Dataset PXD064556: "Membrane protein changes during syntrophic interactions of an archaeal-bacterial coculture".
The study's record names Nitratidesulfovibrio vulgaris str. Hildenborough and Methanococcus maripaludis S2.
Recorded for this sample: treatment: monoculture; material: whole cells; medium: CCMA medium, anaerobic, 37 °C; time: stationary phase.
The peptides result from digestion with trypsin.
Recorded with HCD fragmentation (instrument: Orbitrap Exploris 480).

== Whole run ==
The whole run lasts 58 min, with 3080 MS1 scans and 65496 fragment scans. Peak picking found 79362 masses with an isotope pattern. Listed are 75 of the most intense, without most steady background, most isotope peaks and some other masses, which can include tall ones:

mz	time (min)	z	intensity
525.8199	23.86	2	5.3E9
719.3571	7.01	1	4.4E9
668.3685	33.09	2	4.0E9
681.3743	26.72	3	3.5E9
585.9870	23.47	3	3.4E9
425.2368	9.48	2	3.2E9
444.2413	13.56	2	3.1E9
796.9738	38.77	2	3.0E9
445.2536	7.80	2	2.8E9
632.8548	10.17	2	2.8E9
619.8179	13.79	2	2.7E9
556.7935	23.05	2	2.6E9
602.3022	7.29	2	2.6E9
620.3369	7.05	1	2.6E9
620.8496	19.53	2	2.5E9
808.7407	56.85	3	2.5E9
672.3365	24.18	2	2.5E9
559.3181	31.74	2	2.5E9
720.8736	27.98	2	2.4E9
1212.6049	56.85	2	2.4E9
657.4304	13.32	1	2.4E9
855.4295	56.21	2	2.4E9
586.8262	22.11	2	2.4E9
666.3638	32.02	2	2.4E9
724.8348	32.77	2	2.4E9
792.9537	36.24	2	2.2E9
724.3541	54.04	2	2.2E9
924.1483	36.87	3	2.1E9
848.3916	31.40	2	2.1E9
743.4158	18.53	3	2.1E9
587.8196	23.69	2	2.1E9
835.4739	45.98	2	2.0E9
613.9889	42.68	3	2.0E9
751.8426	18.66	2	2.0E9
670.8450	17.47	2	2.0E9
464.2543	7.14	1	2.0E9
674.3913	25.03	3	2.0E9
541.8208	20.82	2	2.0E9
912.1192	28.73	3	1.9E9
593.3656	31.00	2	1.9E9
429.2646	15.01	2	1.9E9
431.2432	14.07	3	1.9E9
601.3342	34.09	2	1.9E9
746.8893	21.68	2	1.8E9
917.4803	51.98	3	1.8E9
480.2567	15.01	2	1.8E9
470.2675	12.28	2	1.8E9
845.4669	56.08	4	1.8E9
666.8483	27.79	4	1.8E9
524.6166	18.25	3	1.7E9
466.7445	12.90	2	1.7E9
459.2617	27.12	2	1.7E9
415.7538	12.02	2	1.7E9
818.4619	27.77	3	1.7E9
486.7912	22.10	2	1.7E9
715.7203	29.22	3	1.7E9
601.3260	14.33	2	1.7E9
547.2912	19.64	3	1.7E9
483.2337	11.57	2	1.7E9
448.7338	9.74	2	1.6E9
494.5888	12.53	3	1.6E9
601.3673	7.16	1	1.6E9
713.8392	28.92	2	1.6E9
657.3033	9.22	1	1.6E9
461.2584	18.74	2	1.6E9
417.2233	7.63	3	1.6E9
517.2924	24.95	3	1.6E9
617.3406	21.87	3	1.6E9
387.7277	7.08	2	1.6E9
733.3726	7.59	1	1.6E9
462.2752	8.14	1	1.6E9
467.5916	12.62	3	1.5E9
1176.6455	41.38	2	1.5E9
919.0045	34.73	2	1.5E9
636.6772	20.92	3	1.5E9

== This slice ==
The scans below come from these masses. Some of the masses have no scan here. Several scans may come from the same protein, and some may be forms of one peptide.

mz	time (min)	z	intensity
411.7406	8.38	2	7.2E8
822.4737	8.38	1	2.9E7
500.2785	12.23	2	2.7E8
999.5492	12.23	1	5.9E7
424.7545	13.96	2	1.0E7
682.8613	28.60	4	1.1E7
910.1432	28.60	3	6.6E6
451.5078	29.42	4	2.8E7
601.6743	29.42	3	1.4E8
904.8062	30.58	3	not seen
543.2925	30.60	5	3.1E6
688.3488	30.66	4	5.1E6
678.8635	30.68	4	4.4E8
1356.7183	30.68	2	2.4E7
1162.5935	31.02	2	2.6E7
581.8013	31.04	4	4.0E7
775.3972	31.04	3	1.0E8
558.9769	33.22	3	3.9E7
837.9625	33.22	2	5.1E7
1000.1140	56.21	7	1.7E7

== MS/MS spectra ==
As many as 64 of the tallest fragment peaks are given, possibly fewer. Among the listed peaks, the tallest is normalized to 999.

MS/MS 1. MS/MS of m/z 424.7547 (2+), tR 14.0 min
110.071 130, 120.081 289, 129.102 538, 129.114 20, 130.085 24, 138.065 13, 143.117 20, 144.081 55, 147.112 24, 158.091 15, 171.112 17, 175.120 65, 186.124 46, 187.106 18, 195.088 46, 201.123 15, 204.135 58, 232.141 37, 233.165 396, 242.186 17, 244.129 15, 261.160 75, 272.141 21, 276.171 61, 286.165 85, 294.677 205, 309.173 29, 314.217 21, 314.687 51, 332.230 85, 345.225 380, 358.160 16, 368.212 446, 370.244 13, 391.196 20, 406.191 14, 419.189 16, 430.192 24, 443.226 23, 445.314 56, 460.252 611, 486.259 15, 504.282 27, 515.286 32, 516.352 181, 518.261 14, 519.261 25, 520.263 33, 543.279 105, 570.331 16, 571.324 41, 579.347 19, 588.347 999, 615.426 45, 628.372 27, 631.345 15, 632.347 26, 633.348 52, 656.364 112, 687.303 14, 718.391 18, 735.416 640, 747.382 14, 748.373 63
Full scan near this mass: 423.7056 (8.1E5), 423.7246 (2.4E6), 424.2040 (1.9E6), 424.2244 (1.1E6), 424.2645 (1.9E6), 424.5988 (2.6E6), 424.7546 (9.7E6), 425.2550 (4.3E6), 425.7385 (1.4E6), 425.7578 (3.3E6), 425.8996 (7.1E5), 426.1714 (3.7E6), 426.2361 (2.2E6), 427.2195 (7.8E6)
Possible identities:
- IFKDLGR (95%)
From: 5,10-methenyltetrahydromethanopterin hydrogenase (hmd, Q6M0Z1)
Peak labels:
588.347: y5
735.416: y6
460.252: y4
368.212: y6²⁺
233.165: a2
345.225: y3
120.081: imm(F)
294.677: y5²⁺
286.165: y5-NH3²⁺
261.160: b2
175.120: y1
276.171: FK internal
571.324: y5-NH3
232.141: y2
504.282: b4
443.226: y4-NH3
129.114: imm(R)
391.196: FKD internal
718.391: y6-NH3
570.331: y5-H2O
244.129: b4-NH3²⁺
158.091: y1-NH3
Probable second peptide in the scan: LGKEDIVAIKGK (3+, m/z 424.26): y1 147.112, b2 171.112, y2 204.135, y3 332.230, y4 445.314, y5 516.352, b5 543.279, b6 656.364

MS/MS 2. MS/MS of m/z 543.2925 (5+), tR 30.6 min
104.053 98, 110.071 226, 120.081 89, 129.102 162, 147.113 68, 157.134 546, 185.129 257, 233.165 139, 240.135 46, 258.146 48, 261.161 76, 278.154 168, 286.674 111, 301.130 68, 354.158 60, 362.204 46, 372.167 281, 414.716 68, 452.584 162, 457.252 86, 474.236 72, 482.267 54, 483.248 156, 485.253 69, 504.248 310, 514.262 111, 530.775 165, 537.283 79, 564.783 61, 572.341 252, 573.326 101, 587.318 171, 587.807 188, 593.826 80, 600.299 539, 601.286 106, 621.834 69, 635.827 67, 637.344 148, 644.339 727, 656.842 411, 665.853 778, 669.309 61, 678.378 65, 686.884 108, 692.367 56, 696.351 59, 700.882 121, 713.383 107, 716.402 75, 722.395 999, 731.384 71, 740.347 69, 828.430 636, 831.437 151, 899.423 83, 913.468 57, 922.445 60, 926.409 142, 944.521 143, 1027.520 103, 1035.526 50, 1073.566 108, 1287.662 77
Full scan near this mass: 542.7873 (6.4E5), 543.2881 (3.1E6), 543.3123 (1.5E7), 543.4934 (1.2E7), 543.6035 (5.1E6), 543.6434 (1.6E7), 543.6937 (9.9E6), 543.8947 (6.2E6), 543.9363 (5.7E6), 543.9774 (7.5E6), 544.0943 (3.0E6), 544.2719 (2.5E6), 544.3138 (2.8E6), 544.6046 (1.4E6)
Possible identities:
- IFKDLGRDDLNIIAYHPGAVPEMK (99%)
From: 5,10-methenyltetrahydromethanopterin hydrogenase (hmd, Q6M0Z1)
Peak labels:
644.339: b11²⁺
828.430: y8
600.299: y11²⁺
656.842: y12²⁺
504.248: y4
372.167: AYH internal
110.071: imm(H)
587.318: b10²⁺
278.154: y2
530.775: b9²⁺
129.102: y1-H2O
483.248: y9²⁺
233.165: a2
700.882: b12²⁺
713.383: y13²⁺
104.053: imm(M)
120.081: imm(F)
1287.662: b11
261.161: b2
731.384: y7
485.253: IAYH internal
147.113: y1
414.716: y8²⁺
301.130: YH internal
635.827: b11-NH3²⁺
564.783: y10²⁺
692.367: b12-NH3²⁺
Probable second peptide in the scan: AIIGSLELDDALNKR (3+, m/z 543.31): b2 185.129, y6 716.402, y7 831.437, y8 944.521, y9 1073.566

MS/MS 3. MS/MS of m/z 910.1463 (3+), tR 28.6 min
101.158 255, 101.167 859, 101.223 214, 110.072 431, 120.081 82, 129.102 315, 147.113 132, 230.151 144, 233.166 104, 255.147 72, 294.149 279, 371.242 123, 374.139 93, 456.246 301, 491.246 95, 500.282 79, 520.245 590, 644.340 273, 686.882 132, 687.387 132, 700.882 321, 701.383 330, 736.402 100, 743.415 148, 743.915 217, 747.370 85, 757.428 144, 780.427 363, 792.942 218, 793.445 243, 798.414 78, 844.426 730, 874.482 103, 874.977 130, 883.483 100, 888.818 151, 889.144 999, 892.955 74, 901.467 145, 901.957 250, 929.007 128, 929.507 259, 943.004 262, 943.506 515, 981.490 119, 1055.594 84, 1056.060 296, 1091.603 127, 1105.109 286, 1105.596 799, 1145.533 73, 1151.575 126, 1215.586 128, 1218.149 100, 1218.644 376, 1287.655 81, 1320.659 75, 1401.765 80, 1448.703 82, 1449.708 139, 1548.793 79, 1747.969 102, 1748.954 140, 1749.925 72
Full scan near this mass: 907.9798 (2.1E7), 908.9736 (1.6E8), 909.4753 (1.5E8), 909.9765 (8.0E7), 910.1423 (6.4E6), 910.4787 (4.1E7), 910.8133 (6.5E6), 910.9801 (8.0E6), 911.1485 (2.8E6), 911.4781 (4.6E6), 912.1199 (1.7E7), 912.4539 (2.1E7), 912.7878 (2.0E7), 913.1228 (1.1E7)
Relative to scan 2, the neutral mass is about 15.99 Da heavier. The peaks in common include scan 2's b11²⁺, b12²⁺ and y1. Shifted by that mass, divided by the ion's charge: scan 2's y2 to 294.149, y4 to 520.245, y7 to 747.370, y8 to 844.426, y9²⁺ to 491.246.
Possible identities:
- IFKDLGRDDLNIIAYHPGAVPEM[Oxidation]K (90%)
From: 5,10-methenyltetrahydromethanopterin hydrogenase (hmd, Q6M0Z1)
Peak labels:
844.426: y8
520.245: y4
943.506: b16²⁺ 13C
110.072: imm(H)
780.427: y8-CH4SO
701.383: b12²⁺ 13C
700.882: b12²⁺
129.102: y1-H2O
456.246: y4-CH4SO
294.149: y2
644.340: b11²⁺
943.004: b16²⁺
793.445: b14²⁺ 13C
792.942: b14²⁺
888.818: precursor-CH4SO³⁺
230.151: y2-CH4SO
757.428: b13²⁺
147.113: y1
874.977: b15²⁺ 13C
1215.586: y11
371.242: b3-H2O
981.490: y9
233.166: a2
874.482: b15²⁺
1218.149: b22²⁺
491.246: y9²⁺
374.139: PEM[Oxidation] internal
747.370: y7
120.081: imm(F)

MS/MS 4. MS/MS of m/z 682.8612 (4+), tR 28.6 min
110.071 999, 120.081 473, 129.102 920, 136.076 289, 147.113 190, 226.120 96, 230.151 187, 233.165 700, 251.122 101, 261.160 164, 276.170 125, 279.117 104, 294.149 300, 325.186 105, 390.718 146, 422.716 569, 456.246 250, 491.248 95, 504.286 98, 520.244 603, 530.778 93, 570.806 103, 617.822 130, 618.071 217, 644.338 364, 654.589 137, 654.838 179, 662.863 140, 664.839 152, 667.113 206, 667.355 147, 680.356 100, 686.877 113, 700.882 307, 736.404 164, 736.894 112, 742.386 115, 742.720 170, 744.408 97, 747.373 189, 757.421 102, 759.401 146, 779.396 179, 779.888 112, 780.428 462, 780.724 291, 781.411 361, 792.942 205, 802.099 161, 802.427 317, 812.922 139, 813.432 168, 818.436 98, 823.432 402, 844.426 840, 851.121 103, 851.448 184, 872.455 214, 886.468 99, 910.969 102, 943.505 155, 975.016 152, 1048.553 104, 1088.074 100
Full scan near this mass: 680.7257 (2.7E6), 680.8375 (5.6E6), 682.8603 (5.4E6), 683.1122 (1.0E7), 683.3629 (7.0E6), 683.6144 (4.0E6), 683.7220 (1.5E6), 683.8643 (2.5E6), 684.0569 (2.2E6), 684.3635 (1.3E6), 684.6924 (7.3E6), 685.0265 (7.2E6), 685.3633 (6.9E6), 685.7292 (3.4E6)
Same neutral mass as scan 3, at another charge and at about the same time. Recurring here: that scan's b13²⁺, b14²⁺, y1, y2, y4, y7, y8 and y9²⁺.
Possible identities:
- IFKDLGRDDLNIIAYHPGAVPEM[Oxidation]K (99%)
From: 5,10-methenyltetrahydromethanopterin hydrogenase (hmd, Q6M0Z1)
Peak labels:
110.071: imm(H)
129.102: y1-H2O
844.426: y8
233.165: a2
520.244: y4
422.716: y8²⁺
120.081: imm(F)
780.428: y8-CH4SO
823.432: y22³⁺
644.338: b11²⁺
700.882: b12²⁺
294.149: y2
780.724: y21³⁺
136.076: imm(Y)
456.246: y4-CH4SO
618.071: y22⁴⁺ 13C
872.455: y23³⁺
792.942: b14²⁺
147.113: y1
747.373: y7
230.151: y2-CH4SO
654.838: y23⁴⁺ 13C
742.720: y20³⁺ 13C
261.160: b2
664.839: y12²⁺
390.718: y8-CH4SO²⁺
654.589: y23⁴⁺
617.822: y22⁴⁺
276.170: FK internal
742.386: y20³⁺
325.186: PGAV internal
757.421: b13²⁺
680.356: b18³⁺
504.286: b4
226.120: PGA internal
491.248: y9²⁺
530.778: b9²⁺

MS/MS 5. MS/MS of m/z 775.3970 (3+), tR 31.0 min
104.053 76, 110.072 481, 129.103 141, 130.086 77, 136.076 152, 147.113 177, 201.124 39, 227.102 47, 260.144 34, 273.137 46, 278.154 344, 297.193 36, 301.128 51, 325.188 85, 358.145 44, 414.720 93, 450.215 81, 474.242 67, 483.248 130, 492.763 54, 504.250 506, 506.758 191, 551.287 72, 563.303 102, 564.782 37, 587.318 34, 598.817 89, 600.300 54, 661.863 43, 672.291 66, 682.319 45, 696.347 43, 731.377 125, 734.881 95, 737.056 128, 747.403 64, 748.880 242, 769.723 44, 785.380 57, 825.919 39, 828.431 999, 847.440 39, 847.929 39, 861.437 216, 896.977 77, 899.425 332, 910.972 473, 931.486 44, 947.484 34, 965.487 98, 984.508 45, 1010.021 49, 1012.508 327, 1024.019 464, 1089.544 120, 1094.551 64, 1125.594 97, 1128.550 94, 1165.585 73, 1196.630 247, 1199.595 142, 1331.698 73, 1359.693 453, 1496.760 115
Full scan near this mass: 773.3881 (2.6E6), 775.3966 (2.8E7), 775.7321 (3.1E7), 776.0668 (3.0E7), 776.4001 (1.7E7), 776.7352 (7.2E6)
Against scan 2, this peptide measures about 388.26 Da lighter. Recurring here: scan 2's y2, y4, y7, y8, y8²⁺, y9²⁺, y10²⁺ and y11²⁺. Moved by the same mass, divided by the ion's charge: that scan's b11 to 899.425 (b8 here), b11²⁺ to 450.215 (b8²⁺ here), b12²⁺ to 506.758 (b9²⁺ here).
Possible identities:
- DLGRDDLNIIAYHPGAVPEMK (99%)
From: 5,10-methenyltetrahydromethanopterin hydrogenase (hmd, Q6M0Z1)
Peak labels:
828.431: y8
504.250: y4
110.072: imm(H)
910.972: b17²⁺
1024.019: b19²⁺
1359.693: b12
278.154: y2
899.425: b8
1012.508: b9
1196.630: b11
748.880: b13²⁺
861.437: b16²⁺
506.758: b9²⁺
147.113: y1
136.076: imm(Y)
1199.595: y11
129.103: y1-H2O
483.248: y9²⁺
737.056: y20³⁺
731.377: y7
1089.544: b20²⁺
1496.760: b13
563.303: b10²⁺
965.487: y9
1125.594: b10
1128.550: y10
414.720: y8²⁺
598.817: b11²⁺
325.188: PGAV internal
450.215: b8²⁺
130.086: y1-NH3
104.053: imm(M)
1331.698: a12
551.287: PGAVPE internal
474.242: y9-H2O²⁺
672.291: b6
785.380: b7
600.300: y11²⁺
301.128: YH internal
227.102: PE internal
273.137: YH-CO internal
984.508: a9
769.723: precursor-NH3³⁺
358.145: PEM internal
825.919: b15²⁺
201.124: a2
564.782: y10²⁺
260.144: y2-H2O
947.484: y9-H2O

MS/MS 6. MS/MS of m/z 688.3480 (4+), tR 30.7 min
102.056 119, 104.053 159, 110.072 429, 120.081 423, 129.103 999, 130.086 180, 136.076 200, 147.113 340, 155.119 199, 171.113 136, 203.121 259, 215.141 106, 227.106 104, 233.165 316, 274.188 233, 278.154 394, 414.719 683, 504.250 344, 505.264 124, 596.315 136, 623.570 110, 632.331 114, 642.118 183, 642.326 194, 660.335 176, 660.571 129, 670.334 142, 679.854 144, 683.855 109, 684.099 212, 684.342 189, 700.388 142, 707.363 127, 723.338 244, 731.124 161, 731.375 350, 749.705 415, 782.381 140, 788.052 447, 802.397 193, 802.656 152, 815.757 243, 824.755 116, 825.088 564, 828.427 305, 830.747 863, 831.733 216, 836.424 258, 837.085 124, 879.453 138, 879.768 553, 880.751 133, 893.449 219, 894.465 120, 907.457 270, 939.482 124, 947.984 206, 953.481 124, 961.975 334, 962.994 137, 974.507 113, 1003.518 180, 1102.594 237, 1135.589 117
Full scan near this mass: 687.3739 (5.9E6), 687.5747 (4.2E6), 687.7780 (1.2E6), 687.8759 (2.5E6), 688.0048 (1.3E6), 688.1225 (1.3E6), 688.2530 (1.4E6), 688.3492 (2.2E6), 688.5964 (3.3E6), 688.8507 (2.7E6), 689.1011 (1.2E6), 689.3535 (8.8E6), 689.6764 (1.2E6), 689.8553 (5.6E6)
Possible identities:
- IFKDLGRDDLNIIAYHPGAVPEMK plus a calcium ion in place of two protons (+37.947 Da), site not determined (40%)
From: 5,10-methenyltetrahydromethanopterin hydrogenase (hmd, Q6M0Z1), if the peptide is right
Peak labels:
129.103: y1-H2O
830.747: y22³⁺
414.719: y8²⁺
825.088: b22³⁺
879.768: y23³⁺
788.052: y21³⁺
110.072: imm(H)
120.081: imm(F)
749.705: b20³⁺
278.154: y2
731.375: y7
504.250: y4
147.113: y1
961.975: b16²⁺
233.165: a2
828.427: y8
893.449: b15²⁺
684.099: precursor-NH3⁴⁺
136.076: imm(Y)
130.086: y1-NH3
104.053: imm(M)
171.113: LG internal
953.481: b16-NH3²⁺
102.056: imm(E)
683.855: precursor-H2O⁴⁺
227.106: PE internal

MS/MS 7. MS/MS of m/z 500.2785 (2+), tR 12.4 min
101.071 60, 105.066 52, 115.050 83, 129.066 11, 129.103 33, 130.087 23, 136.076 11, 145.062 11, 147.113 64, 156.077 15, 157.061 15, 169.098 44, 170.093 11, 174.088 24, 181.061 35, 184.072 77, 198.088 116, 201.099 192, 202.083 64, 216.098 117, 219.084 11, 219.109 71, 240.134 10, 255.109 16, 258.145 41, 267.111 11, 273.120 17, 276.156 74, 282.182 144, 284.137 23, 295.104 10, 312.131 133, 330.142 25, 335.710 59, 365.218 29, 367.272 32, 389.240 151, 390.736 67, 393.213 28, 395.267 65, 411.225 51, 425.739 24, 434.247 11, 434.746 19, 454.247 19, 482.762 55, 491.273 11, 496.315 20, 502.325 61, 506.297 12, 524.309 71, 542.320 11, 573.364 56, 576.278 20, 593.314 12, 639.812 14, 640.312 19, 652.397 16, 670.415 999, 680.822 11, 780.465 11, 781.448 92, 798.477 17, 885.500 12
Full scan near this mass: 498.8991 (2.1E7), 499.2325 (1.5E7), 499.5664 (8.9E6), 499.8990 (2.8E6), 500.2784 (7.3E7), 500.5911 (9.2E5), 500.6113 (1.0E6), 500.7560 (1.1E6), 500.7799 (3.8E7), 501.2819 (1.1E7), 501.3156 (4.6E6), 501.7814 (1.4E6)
Possible identities:
- GGSQPAIIEK (99%)
From: 5,10-methenyltetrahydromethanopterin hydrogenase (hmd, Q6M0Z1)
Peak labels:
670.415: y6
389.240: y3
282.182: PAI internal
312.131: b4-H2O
216.098: SQ internal
198.088: SQ-H2O internal
781.448: y7-NH3
115.050: b2
184.072: b3-H2O
276.156: y2
524.309: PAIIE internal
390.736: y7-H2O²⁺
395.267: PAII internal
202.083: b3
147.113: y1
502.325: y4
101.071: imm(Q)
335.710: y6²⁺
573.364: y5
169.098: PA internal
258.145: y2-H2O
129.103: y1-H2O
330.142: b4
174.088: a3
130.087: y1-NH3
434.746: y8-NH3²⁺
798.477: y7
273.120: GSQ internal
255.109: GSQ-H2O internal
885.500: y8
780.465: y7-H2O
145.062: GS internal
434.247: y8-H2O²⁺
491.273: precursor-H2O²⁺

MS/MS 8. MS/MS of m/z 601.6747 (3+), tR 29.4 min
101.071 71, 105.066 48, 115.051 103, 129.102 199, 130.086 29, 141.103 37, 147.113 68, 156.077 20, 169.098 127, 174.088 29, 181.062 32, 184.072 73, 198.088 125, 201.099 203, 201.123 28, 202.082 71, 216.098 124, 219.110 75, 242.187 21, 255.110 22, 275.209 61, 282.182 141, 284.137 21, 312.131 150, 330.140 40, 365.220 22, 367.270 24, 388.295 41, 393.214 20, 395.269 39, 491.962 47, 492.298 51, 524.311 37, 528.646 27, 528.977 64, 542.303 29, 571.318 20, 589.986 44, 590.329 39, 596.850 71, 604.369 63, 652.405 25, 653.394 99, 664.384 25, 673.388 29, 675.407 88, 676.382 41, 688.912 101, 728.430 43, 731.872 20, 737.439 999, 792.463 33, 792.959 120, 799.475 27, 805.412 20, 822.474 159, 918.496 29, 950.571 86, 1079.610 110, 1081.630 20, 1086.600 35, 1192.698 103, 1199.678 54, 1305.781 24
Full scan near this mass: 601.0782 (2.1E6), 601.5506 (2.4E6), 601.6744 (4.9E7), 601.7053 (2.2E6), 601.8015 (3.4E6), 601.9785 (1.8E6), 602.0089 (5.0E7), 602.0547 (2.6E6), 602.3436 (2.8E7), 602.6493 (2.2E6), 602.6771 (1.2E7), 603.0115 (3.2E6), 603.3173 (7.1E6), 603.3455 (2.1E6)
Compared with scan 7, this peptide measures about 803.46 Da heavier. Shared peaks include scan 7's b2, b3, b4 and y1. Shifted by that mass, divided by the ion's charge: scan 7's y2 to 1079.610 (y9 here), y3 to 1192.698 (y10 here), y4 to 1305.781 (y11 here), y6²⁺ to 737.439 (y13²⁺ here).
Possible identities:
- GGSQPAIIEKFASEIKK (99%)
From: 5,10-methenyltetrahydromethanopterin hydrogenase (hmd, Q6M0Z1)
Peak labels:
737.439: y13²⁺
129.102: y1-H2O
822.474: y7
312.131: b4-H2O
282.182: PAI internal
169.098: PA internal
198.088: SQ-H2O internal
216.098: SQ internal
792.959: y14-NH3²⁺
1079.610: y9
115.051: b2
1192.698: y10
688.912: y12²⁺
653.394: y11²⁺
675.407: y6
950.571: y8
184.072: b3-H2O
101.071: imm(Q)
202.082: b3
596.850: y10²⁺
147.113: y1
604.369: y5
275.209: y2
728.430: y13-H2O²⁺
388.295: y3
330.140: b4
395.269: PAII internal
524.311: PAIIE internal
141.103: PA-CO internal
792.463: y14-H2O²⁺
130.086: y1-NH3
174.088: a3
652.405: PAIIEK internal
1305.781: y11
242.187: IK internal

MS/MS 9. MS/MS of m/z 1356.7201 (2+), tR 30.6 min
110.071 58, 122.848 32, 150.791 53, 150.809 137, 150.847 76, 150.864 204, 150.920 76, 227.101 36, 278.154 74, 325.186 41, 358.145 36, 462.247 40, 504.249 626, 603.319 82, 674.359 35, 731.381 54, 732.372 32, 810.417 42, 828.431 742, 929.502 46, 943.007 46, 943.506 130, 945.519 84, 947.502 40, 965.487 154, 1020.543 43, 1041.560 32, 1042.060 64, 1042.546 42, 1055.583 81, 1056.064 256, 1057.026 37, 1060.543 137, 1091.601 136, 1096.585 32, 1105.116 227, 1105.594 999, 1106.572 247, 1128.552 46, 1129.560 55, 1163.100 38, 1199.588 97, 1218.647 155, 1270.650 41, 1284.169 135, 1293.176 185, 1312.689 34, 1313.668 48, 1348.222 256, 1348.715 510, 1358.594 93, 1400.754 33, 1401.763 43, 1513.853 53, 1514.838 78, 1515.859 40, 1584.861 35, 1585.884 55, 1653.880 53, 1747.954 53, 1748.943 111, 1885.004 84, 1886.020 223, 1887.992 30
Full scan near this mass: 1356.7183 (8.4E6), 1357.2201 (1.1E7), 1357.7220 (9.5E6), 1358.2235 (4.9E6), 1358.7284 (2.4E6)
The same neutral mass as scan 2, in a different charge state and at about the same time. Shared peaks include that scan's y2, y4, y7 and y8.
Possible identities:
- IFKDLGRDDLNIIAYHPGAVPEMK (99%)
From: 5,10-methenyltetrahydromethanopterin hydrogenase (hmd, Q6M0Z1)
Peak labels:
828.431: y8
504.249: y4
1348.715: precursor-NH3²⁺ 13C
1348.222: precursor-NH3²⁺
965.487: y9
1060.543: b9
1199.588: y11
945.519: b8
1885.004: b16
603.319: y5
278.154: y2
110.071: imm(H)
1129.560: y10 13C
731.381: y7
1513.853: b13
1747.954: b15
943.007: b16²⁺
1128.552: y10
1401.763: b12 13C
810.417: y8-H2O
1042.546: b9-H2O
325.186: PGAV internal
1270.650: b11-NH3
358.145: PEM internal
674.359: y6
1584.861: b14
1312.689: y12
1400.754: b12
1096.585: b20-NH3²⁺

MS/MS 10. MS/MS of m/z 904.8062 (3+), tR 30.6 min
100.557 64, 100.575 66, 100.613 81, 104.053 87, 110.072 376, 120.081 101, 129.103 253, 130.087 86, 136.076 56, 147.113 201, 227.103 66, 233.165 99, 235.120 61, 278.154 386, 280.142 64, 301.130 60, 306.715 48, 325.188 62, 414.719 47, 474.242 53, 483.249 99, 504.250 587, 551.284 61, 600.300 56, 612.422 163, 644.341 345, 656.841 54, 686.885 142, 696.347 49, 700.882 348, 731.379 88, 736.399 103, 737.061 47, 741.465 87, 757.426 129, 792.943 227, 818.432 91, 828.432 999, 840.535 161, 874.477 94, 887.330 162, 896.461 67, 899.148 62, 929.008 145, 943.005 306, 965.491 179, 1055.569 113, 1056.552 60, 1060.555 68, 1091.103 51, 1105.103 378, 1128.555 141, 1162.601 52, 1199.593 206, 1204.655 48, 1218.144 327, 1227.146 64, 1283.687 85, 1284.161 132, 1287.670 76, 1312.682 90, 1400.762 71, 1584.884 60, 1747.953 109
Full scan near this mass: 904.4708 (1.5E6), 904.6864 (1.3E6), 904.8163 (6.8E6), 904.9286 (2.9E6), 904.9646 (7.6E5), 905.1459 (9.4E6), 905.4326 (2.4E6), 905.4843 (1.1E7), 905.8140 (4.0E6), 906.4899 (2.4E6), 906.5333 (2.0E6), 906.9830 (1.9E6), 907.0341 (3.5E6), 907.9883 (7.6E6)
The same neutral mass as scan 9, in a different charge state and at about the same time. Recurring here: that scan's y2, y4, y7, y8, y9, y10, y11 and y12.
Possible identities:
- IFKDLGRDDLNIIAYHPGAVPEMK (90%)
From: 5,10-methenyltetrahydromethanopterin hydrogenase (hmd, Q6M0Z1)
Peak labels:
828.432: y8
504.250: y4
278.154: y2
1105.103: b20²⁺
110.072: imm(H)
700.882: b12²⁺
644.341: b11²⁺
1218.144: b22²⁺
943.005: b16²⁺
129.103: y1-H2O
792.943: b14²⁺
1199.593: y11
147.113: y1
965.491: y9
1128.555: y10
757.426: b13²⁺
1055.569: b19²⁺
1747.953: b15
120.081: imm(F)
233.165: a2
483.249: y9²⁺
874.477: b15²⁺
818.432: y15-NH3²⁺
1312.682: y12
731.379: y7
104.053: imm(M)
130.087: y1-NH3
1287.670: b11
1400.762: b12
1060.555: b9
227.103: PE internal
325.188: PGAV internal
551.284: PGAVPE internal
235.120: HP internal
1584.884: b14
301.130: YH internal
600.300: y11²⁺
136.076: imm(Y)
656.841: y12²⁺
474.242: y9-H2O²⁺
1162.601: y21²⁺
414.719: y8²⁺

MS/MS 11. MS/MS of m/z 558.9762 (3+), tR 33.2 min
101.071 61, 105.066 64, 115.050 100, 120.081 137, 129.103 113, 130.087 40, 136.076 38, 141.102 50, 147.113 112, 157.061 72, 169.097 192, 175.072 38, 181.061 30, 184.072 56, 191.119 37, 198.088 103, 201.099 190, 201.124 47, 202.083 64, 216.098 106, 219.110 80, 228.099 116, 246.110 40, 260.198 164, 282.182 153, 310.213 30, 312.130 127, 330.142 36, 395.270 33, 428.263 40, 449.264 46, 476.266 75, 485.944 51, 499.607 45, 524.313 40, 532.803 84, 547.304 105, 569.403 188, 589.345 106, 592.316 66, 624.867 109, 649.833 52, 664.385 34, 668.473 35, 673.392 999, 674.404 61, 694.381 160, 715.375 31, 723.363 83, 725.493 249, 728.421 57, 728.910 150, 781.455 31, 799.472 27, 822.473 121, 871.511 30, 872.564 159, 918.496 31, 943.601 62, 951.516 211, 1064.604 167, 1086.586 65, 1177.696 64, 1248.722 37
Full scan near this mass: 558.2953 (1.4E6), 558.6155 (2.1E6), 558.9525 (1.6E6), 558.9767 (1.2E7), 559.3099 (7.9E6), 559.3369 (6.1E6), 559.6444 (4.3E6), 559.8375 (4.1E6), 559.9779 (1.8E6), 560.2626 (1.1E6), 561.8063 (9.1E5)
Relative to scan 8, the neutral mass is about 128.10 Da lighter. The peaks in common include that scan's b2, b3, b4 and y1. Shifted by that mass: that scan's y3 to 260.198 (y2 here), y5 to 476.266 (y4 here), y6 to 547.304 (y5 here), y7 to 694.381 (y6 here), y8 to 822.473 (y7 here).
Possible identities:
- GGSQPAIIEKFASEIK (99%)
From: 5,10-methenyltetrahydromethanopterin hydrogenase (hmd, Q6M0Z1)
Peak labels:
673.392: y12²⁺
951.516: y8
169.097: PA internal
1064.604: y9
260.198: y2
694.381: y6
282.182: PAI internal
728.910: y13-NH3²⁺
120.081: imm(F)
312.130: b4-H2O
822.473: y7
129.103: y1-H2O
147.113: y1
624.867: y11²⁺
589.345: y10²⁺
216.098: SQ internal
547.304: y5
198.088: SQ-H2O internal
115.050: b2
532.803: y9²⁺
476.266: y4
202.083: b3
1177.696: y10
101.071: imm(Q)
728.421: y13-H2O²⁺
184.072: b3-H2O
141.102: PA-CO internal
524.313: PAIIE internal
130.087: y1-NH3
1248.722: y11
330.142: b4
664.385: y12-H2O²⁺
Probable second peptide in the scan: SSAFGVPIVLK (2+, m/z 559.34): b2 175.072, b3 246.110, y5 569.403, y6 668.473, y7 725.493, y8 872.564, y9 943.601

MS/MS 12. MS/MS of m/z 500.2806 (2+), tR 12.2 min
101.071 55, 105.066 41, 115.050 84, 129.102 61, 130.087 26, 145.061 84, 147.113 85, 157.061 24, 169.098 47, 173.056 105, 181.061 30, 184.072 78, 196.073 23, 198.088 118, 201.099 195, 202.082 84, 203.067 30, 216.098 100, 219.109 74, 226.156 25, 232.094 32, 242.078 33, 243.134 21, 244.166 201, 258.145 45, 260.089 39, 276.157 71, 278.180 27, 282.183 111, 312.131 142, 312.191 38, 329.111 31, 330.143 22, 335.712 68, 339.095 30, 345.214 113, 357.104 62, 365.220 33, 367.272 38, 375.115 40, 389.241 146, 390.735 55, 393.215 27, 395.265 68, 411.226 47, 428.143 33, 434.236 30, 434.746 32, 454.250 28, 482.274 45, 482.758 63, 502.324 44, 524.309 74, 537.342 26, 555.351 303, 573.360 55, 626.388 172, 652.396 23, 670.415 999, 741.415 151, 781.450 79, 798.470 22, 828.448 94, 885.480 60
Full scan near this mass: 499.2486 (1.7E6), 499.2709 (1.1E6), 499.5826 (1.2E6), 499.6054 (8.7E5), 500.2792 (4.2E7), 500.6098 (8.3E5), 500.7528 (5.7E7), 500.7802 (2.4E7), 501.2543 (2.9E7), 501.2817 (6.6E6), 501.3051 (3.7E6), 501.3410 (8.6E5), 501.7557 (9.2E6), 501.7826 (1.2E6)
Same precursor as scan 7 and at about the same time. Recurring here: that scan's y1, y2, y3, y4, y5, y6, y6²⁺ and y7.
Possible identities:
- GGSQPAIIEK (99%)
From: 5,10-methenyltetrahydromethanopterin hydrogenase (hmd, Q6M0Z1)
Peak labels:
670.415: y6
555.351: y5-H2O
389.241: y3
312.131: b4-H2O
198.088: SQ-H2O internal
282.183: PAI internal
216.098: SQ internal
147.113: y1
145.061: GS internal
202.082: b3
115.050: b2
781.450: y7-NH3
184.072: b3-H2O
524.309: PAIIE internal
276.157: y2
395.265: PAII internal
335.712: y6²⁺
129.102: y1-H2O
390.735: y7-H2O²⁺
101.071: imm(Q)
573.360: y5
169.098: PA internal
258.145: y2-H2O
502.324: y4
434.746: y8-NH3²⁺
278.180: y5-H2O²⁺
130.087: y1-NH3
798.470: y7
330.143: b4
243.134: IE internal

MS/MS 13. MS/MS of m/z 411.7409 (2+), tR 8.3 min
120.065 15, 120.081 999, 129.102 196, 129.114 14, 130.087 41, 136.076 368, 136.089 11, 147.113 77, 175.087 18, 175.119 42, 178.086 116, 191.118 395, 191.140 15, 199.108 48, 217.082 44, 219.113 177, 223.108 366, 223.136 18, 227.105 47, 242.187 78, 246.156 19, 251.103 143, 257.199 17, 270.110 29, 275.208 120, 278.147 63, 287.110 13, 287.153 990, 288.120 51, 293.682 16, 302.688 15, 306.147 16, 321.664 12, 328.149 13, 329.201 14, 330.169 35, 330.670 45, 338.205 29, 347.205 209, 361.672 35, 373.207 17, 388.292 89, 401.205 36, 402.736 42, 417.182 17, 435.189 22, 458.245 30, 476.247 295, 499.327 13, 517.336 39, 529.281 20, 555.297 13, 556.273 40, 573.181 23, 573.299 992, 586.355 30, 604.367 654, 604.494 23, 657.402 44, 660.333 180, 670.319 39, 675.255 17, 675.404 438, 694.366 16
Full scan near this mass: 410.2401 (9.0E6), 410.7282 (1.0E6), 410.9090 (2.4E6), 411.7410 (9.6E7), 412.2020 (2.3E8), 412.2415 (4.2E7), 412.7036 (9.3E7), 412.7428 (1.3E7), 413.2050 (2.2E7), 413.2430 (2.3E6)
Compared with scan 8, the neutral mass is about 980.54 Da lighter. Recurring here: scan 8's y1, y2, y3, y5 and y6.
Possible identities:
- FASEIKK (99%)
From: 5,10-methenyltetrahydromethanopterin hydrogenase (hmd, Q6M0Z1)
Peak labels:
120.081: imm(F)
604.367: y5
675.404: y6
191.118: a2
129.102: y1-H2O
219.113: b2
275.208: y2
388.292: y3
242.187: IK internal
147.113: y1
278.147: a3
288.120: ASE internal
217.082: SE internal
402.736: precursor-H2O²⁺
130.087: y1-NH3
517.336: y4
401.205: ASEI internal
330.169: SEI internal
586.355: y5-H2O
338.205: y6²⁺
270.110: ASE-H2O internal
435.189: b4
257.199: y2-H2O
417.182: b4-H2O
293.682: y5-H2O²⁺
306.147: b3
302.688: y5²⁺
329.201: y6-H2O²⁺
499.327: y4-H2O
Probable second peptide in the scan: YSPETAR (2+, m/z 412.20): y1 175.119, y2 246.156, b2 251.103, y3 347.205, y4 476.247, y5 573.299, y6 660.333

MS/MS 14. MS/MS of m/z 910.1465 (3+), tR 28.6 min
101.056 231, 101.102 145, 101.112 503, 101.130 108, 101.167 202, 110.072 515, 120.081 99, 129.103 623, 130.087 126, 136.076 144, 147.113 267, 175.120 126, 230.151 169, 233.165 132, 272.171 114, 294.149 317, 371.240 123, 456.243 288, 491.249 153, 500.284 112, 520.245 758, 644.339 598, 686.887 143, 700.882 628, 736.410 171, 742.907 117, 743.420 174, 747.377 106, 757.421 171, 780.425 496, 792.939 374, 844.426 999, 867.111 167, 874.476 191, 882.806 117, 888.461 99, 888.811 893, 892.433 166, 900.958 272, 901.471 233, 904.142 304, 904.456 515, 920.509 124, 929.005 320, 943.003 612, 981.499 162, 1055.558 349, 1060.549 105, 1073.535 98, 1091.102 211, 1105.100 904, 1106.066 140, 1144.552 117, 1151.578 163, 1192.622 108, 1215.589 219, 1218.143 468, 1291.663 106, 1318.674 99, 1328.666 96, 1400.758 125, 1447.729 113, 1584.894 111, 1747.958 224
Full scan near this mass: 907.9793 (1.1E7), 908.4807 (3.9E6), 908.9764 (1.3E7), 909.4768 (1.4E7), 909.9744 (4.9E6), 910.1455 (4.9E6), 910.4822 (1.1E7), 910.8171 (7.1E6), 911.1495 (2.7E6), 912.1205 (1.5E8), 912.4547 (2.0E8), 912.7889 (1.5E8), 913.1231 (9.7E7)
The same precursor as scan 3 and at about the same time. The peaks in common include scan 3's y1, y2, y4, y7, y8, y9, y9²⁺ and y11.
Possible identities:
- IFKDLGRDDLNIIAYHPGAVPEM[Oxidation]K (99%)
From: 5,10-methenyltetrahydromethanopterin hydrogenase (hmd, Q6M0Z1)
Peak labels:
844.426: y8
1105.100: b20²⁺
888.811: precursor-CH4SO³⁺
520.245: y4
700.882: b12²⁺
129.103: y1-H2O
943.003: b16²⁺
644.339: b11²⁺
110.072: imm(H)
780.425: y8-CH4SO
1218.143: b22²⁺
792.939: b14²⁺
1055.558: b19²⁺
294.149: y2
904.142: precursor-H2O³⁺
147.113: y1
1747.958: b15
1215.589: y11
874.476: b15²⁺
757.421: b13²⁺
230.151: y2-CH4SO
981.499: y9
491.249: y9²⁺
136.076: imm(Y)
233.165: a2
130.087: y1-NH3
1400.758: b12
371.240: b3-H2O
1144.552: y10
1584.894: b14
747.377: y7
1291.663: b23²⁺
1060.549: b9
120.081: imm(F)
1328.666: y12

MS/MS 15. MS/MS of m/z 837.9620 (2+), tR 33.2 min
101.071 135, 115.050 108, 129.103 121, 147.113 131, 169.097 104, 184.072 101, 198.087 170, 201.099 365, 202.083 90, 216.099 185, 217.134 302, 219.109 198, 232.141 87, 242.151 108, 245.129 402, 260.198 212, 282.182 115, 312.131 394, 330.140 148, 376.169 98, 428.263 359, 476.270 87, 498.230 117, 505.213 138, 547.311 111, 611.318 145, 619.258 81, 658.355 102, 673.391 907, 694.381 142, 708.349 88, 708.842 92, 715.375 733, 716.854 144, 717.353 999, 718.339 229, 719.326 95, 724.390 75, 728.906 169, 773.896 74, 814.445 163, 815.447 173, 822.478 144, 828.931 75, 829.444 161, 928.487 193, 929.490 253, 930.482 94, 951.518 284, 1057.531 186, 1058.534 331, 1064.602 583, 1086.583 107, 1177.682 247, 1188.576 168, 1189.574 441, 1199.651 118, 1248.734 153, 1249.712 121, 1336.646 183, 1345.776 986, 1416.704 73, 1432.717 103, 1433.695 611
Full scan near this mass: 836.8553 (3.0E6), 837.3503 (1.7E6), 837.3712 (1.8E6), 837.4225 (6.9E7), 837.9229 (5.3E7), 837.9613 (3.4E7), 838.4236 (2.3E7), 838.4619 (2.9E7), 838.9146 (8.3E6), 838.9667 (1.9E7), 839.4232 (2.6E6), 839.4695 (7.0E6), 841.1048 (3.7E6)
The same neutral mass as scan 11, in a different charge state and at about the same time. The peaks in common include that scan's y5, y6, y7, y8, y9, y10, y11 and y12²⁺.
Possible identities:
- GGSQPAIIEKFASEIK (99%)
From: 5,10-methenyltetrahydromethanopterin hydrogenase (hmd, Q6M0Z1)
Peak labels:
1345.776: y12
673.391: y12²⁺
1064.602: y9
312.131: b4-H2O
951.518: y8
1177.682: y10
260.198: y2
728.906: y13-NH3²⁺
829.444: precursor-NH3²⁺
1248.734: y11
330.140: b4
611.318: b7
822.478: y7
694.381: y6
101.071: imm(Q)
147.113: y1
129.103: y1-H2O
1199.651: b12
498.230: b6
282.182: PAI internal
547.311: y5
115.050: b2
184.072: b3-H2O
202.083: b3
476.270: y4
724.390: b8
Probable second peptide in the scan: GAIPFMENVGTEPVGR (2+, m/z 837.42): y2 232.141, b3 242.151, y4 428.263, y6 658.355, y7 715.375, y8 814.445, y9 928.487, y10 1057.531, y11 1188.576

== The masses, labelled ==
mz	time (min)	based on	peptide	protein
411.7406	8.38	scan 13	FASEIKK	hmd
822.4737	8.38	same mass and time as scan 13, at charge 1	FASEIKK	hmd
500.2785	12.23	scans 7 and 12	GGSQPAIIEK	hmd
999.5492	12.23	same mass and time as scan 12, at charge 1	GGSQPAIIEK	hmd
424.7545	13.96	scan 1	IFKDLGR	hmd
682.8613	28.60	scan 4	IFKDLGRDDLNIIAYHPGAVPEM[Oxidation]K	hmd
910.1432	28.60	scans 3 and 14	IFKDLGRDDLNIIAYHPGAVPEM[Oxidation]K	hmd
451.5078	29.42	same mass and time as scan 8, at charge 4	GGSQPAIIEKFASEIKK	hmd
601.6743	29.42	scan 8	GGSQPAIIEKFASEIKK	hmd
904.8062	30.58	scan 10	IFKDLGRDDLNIIAYHPGAVPEMK	hmd
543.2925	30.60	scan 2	IFKDLGRDDLNIIAYHPGAVPEMK	hmd
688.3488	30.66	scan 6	IFKDLGRDDLNIIAYHPGAVPEMK plus a calcium ion in place of two protons (+37.947 Da), site not determined (only a guess)	hmd, if the peptide is right
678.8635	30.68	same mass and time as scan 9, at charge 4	IFKDLGRDDLNIIAYHPGAVPEMK	hmd
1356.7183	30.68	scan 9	IFKDLGRDDLNIIAYHPGAVPEMK	hmd
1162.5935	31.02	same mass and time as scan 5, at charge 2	DLGRDDLNIIAYHPGAVPEMK	hmd
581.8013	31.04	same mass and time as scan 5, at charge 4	DLGRDDLNIIAYHPGAVPEMK	hmd
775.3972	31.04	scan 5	DLGRDDLNIIAYHPGAVPEMK	hmd
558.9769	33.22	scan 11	GGSQPAIIEKFASEIK	hmd
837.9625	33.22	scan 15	GGSQPAIIEKFASEIK	hmd
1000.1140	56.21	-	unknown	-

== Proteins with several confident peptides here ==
- Scans 1, 2, 3, 4, 5, 7, 8, 9, 10, 11, 12, 13, 14 and 15: 7 peptides of 5,10-methenyltetrahydromethanopterin hydrogenase (hmd, Q6M0Z1). These scans cover residues 152-168 and 186-209 of its 354 residues. Scan 6 may belong here too.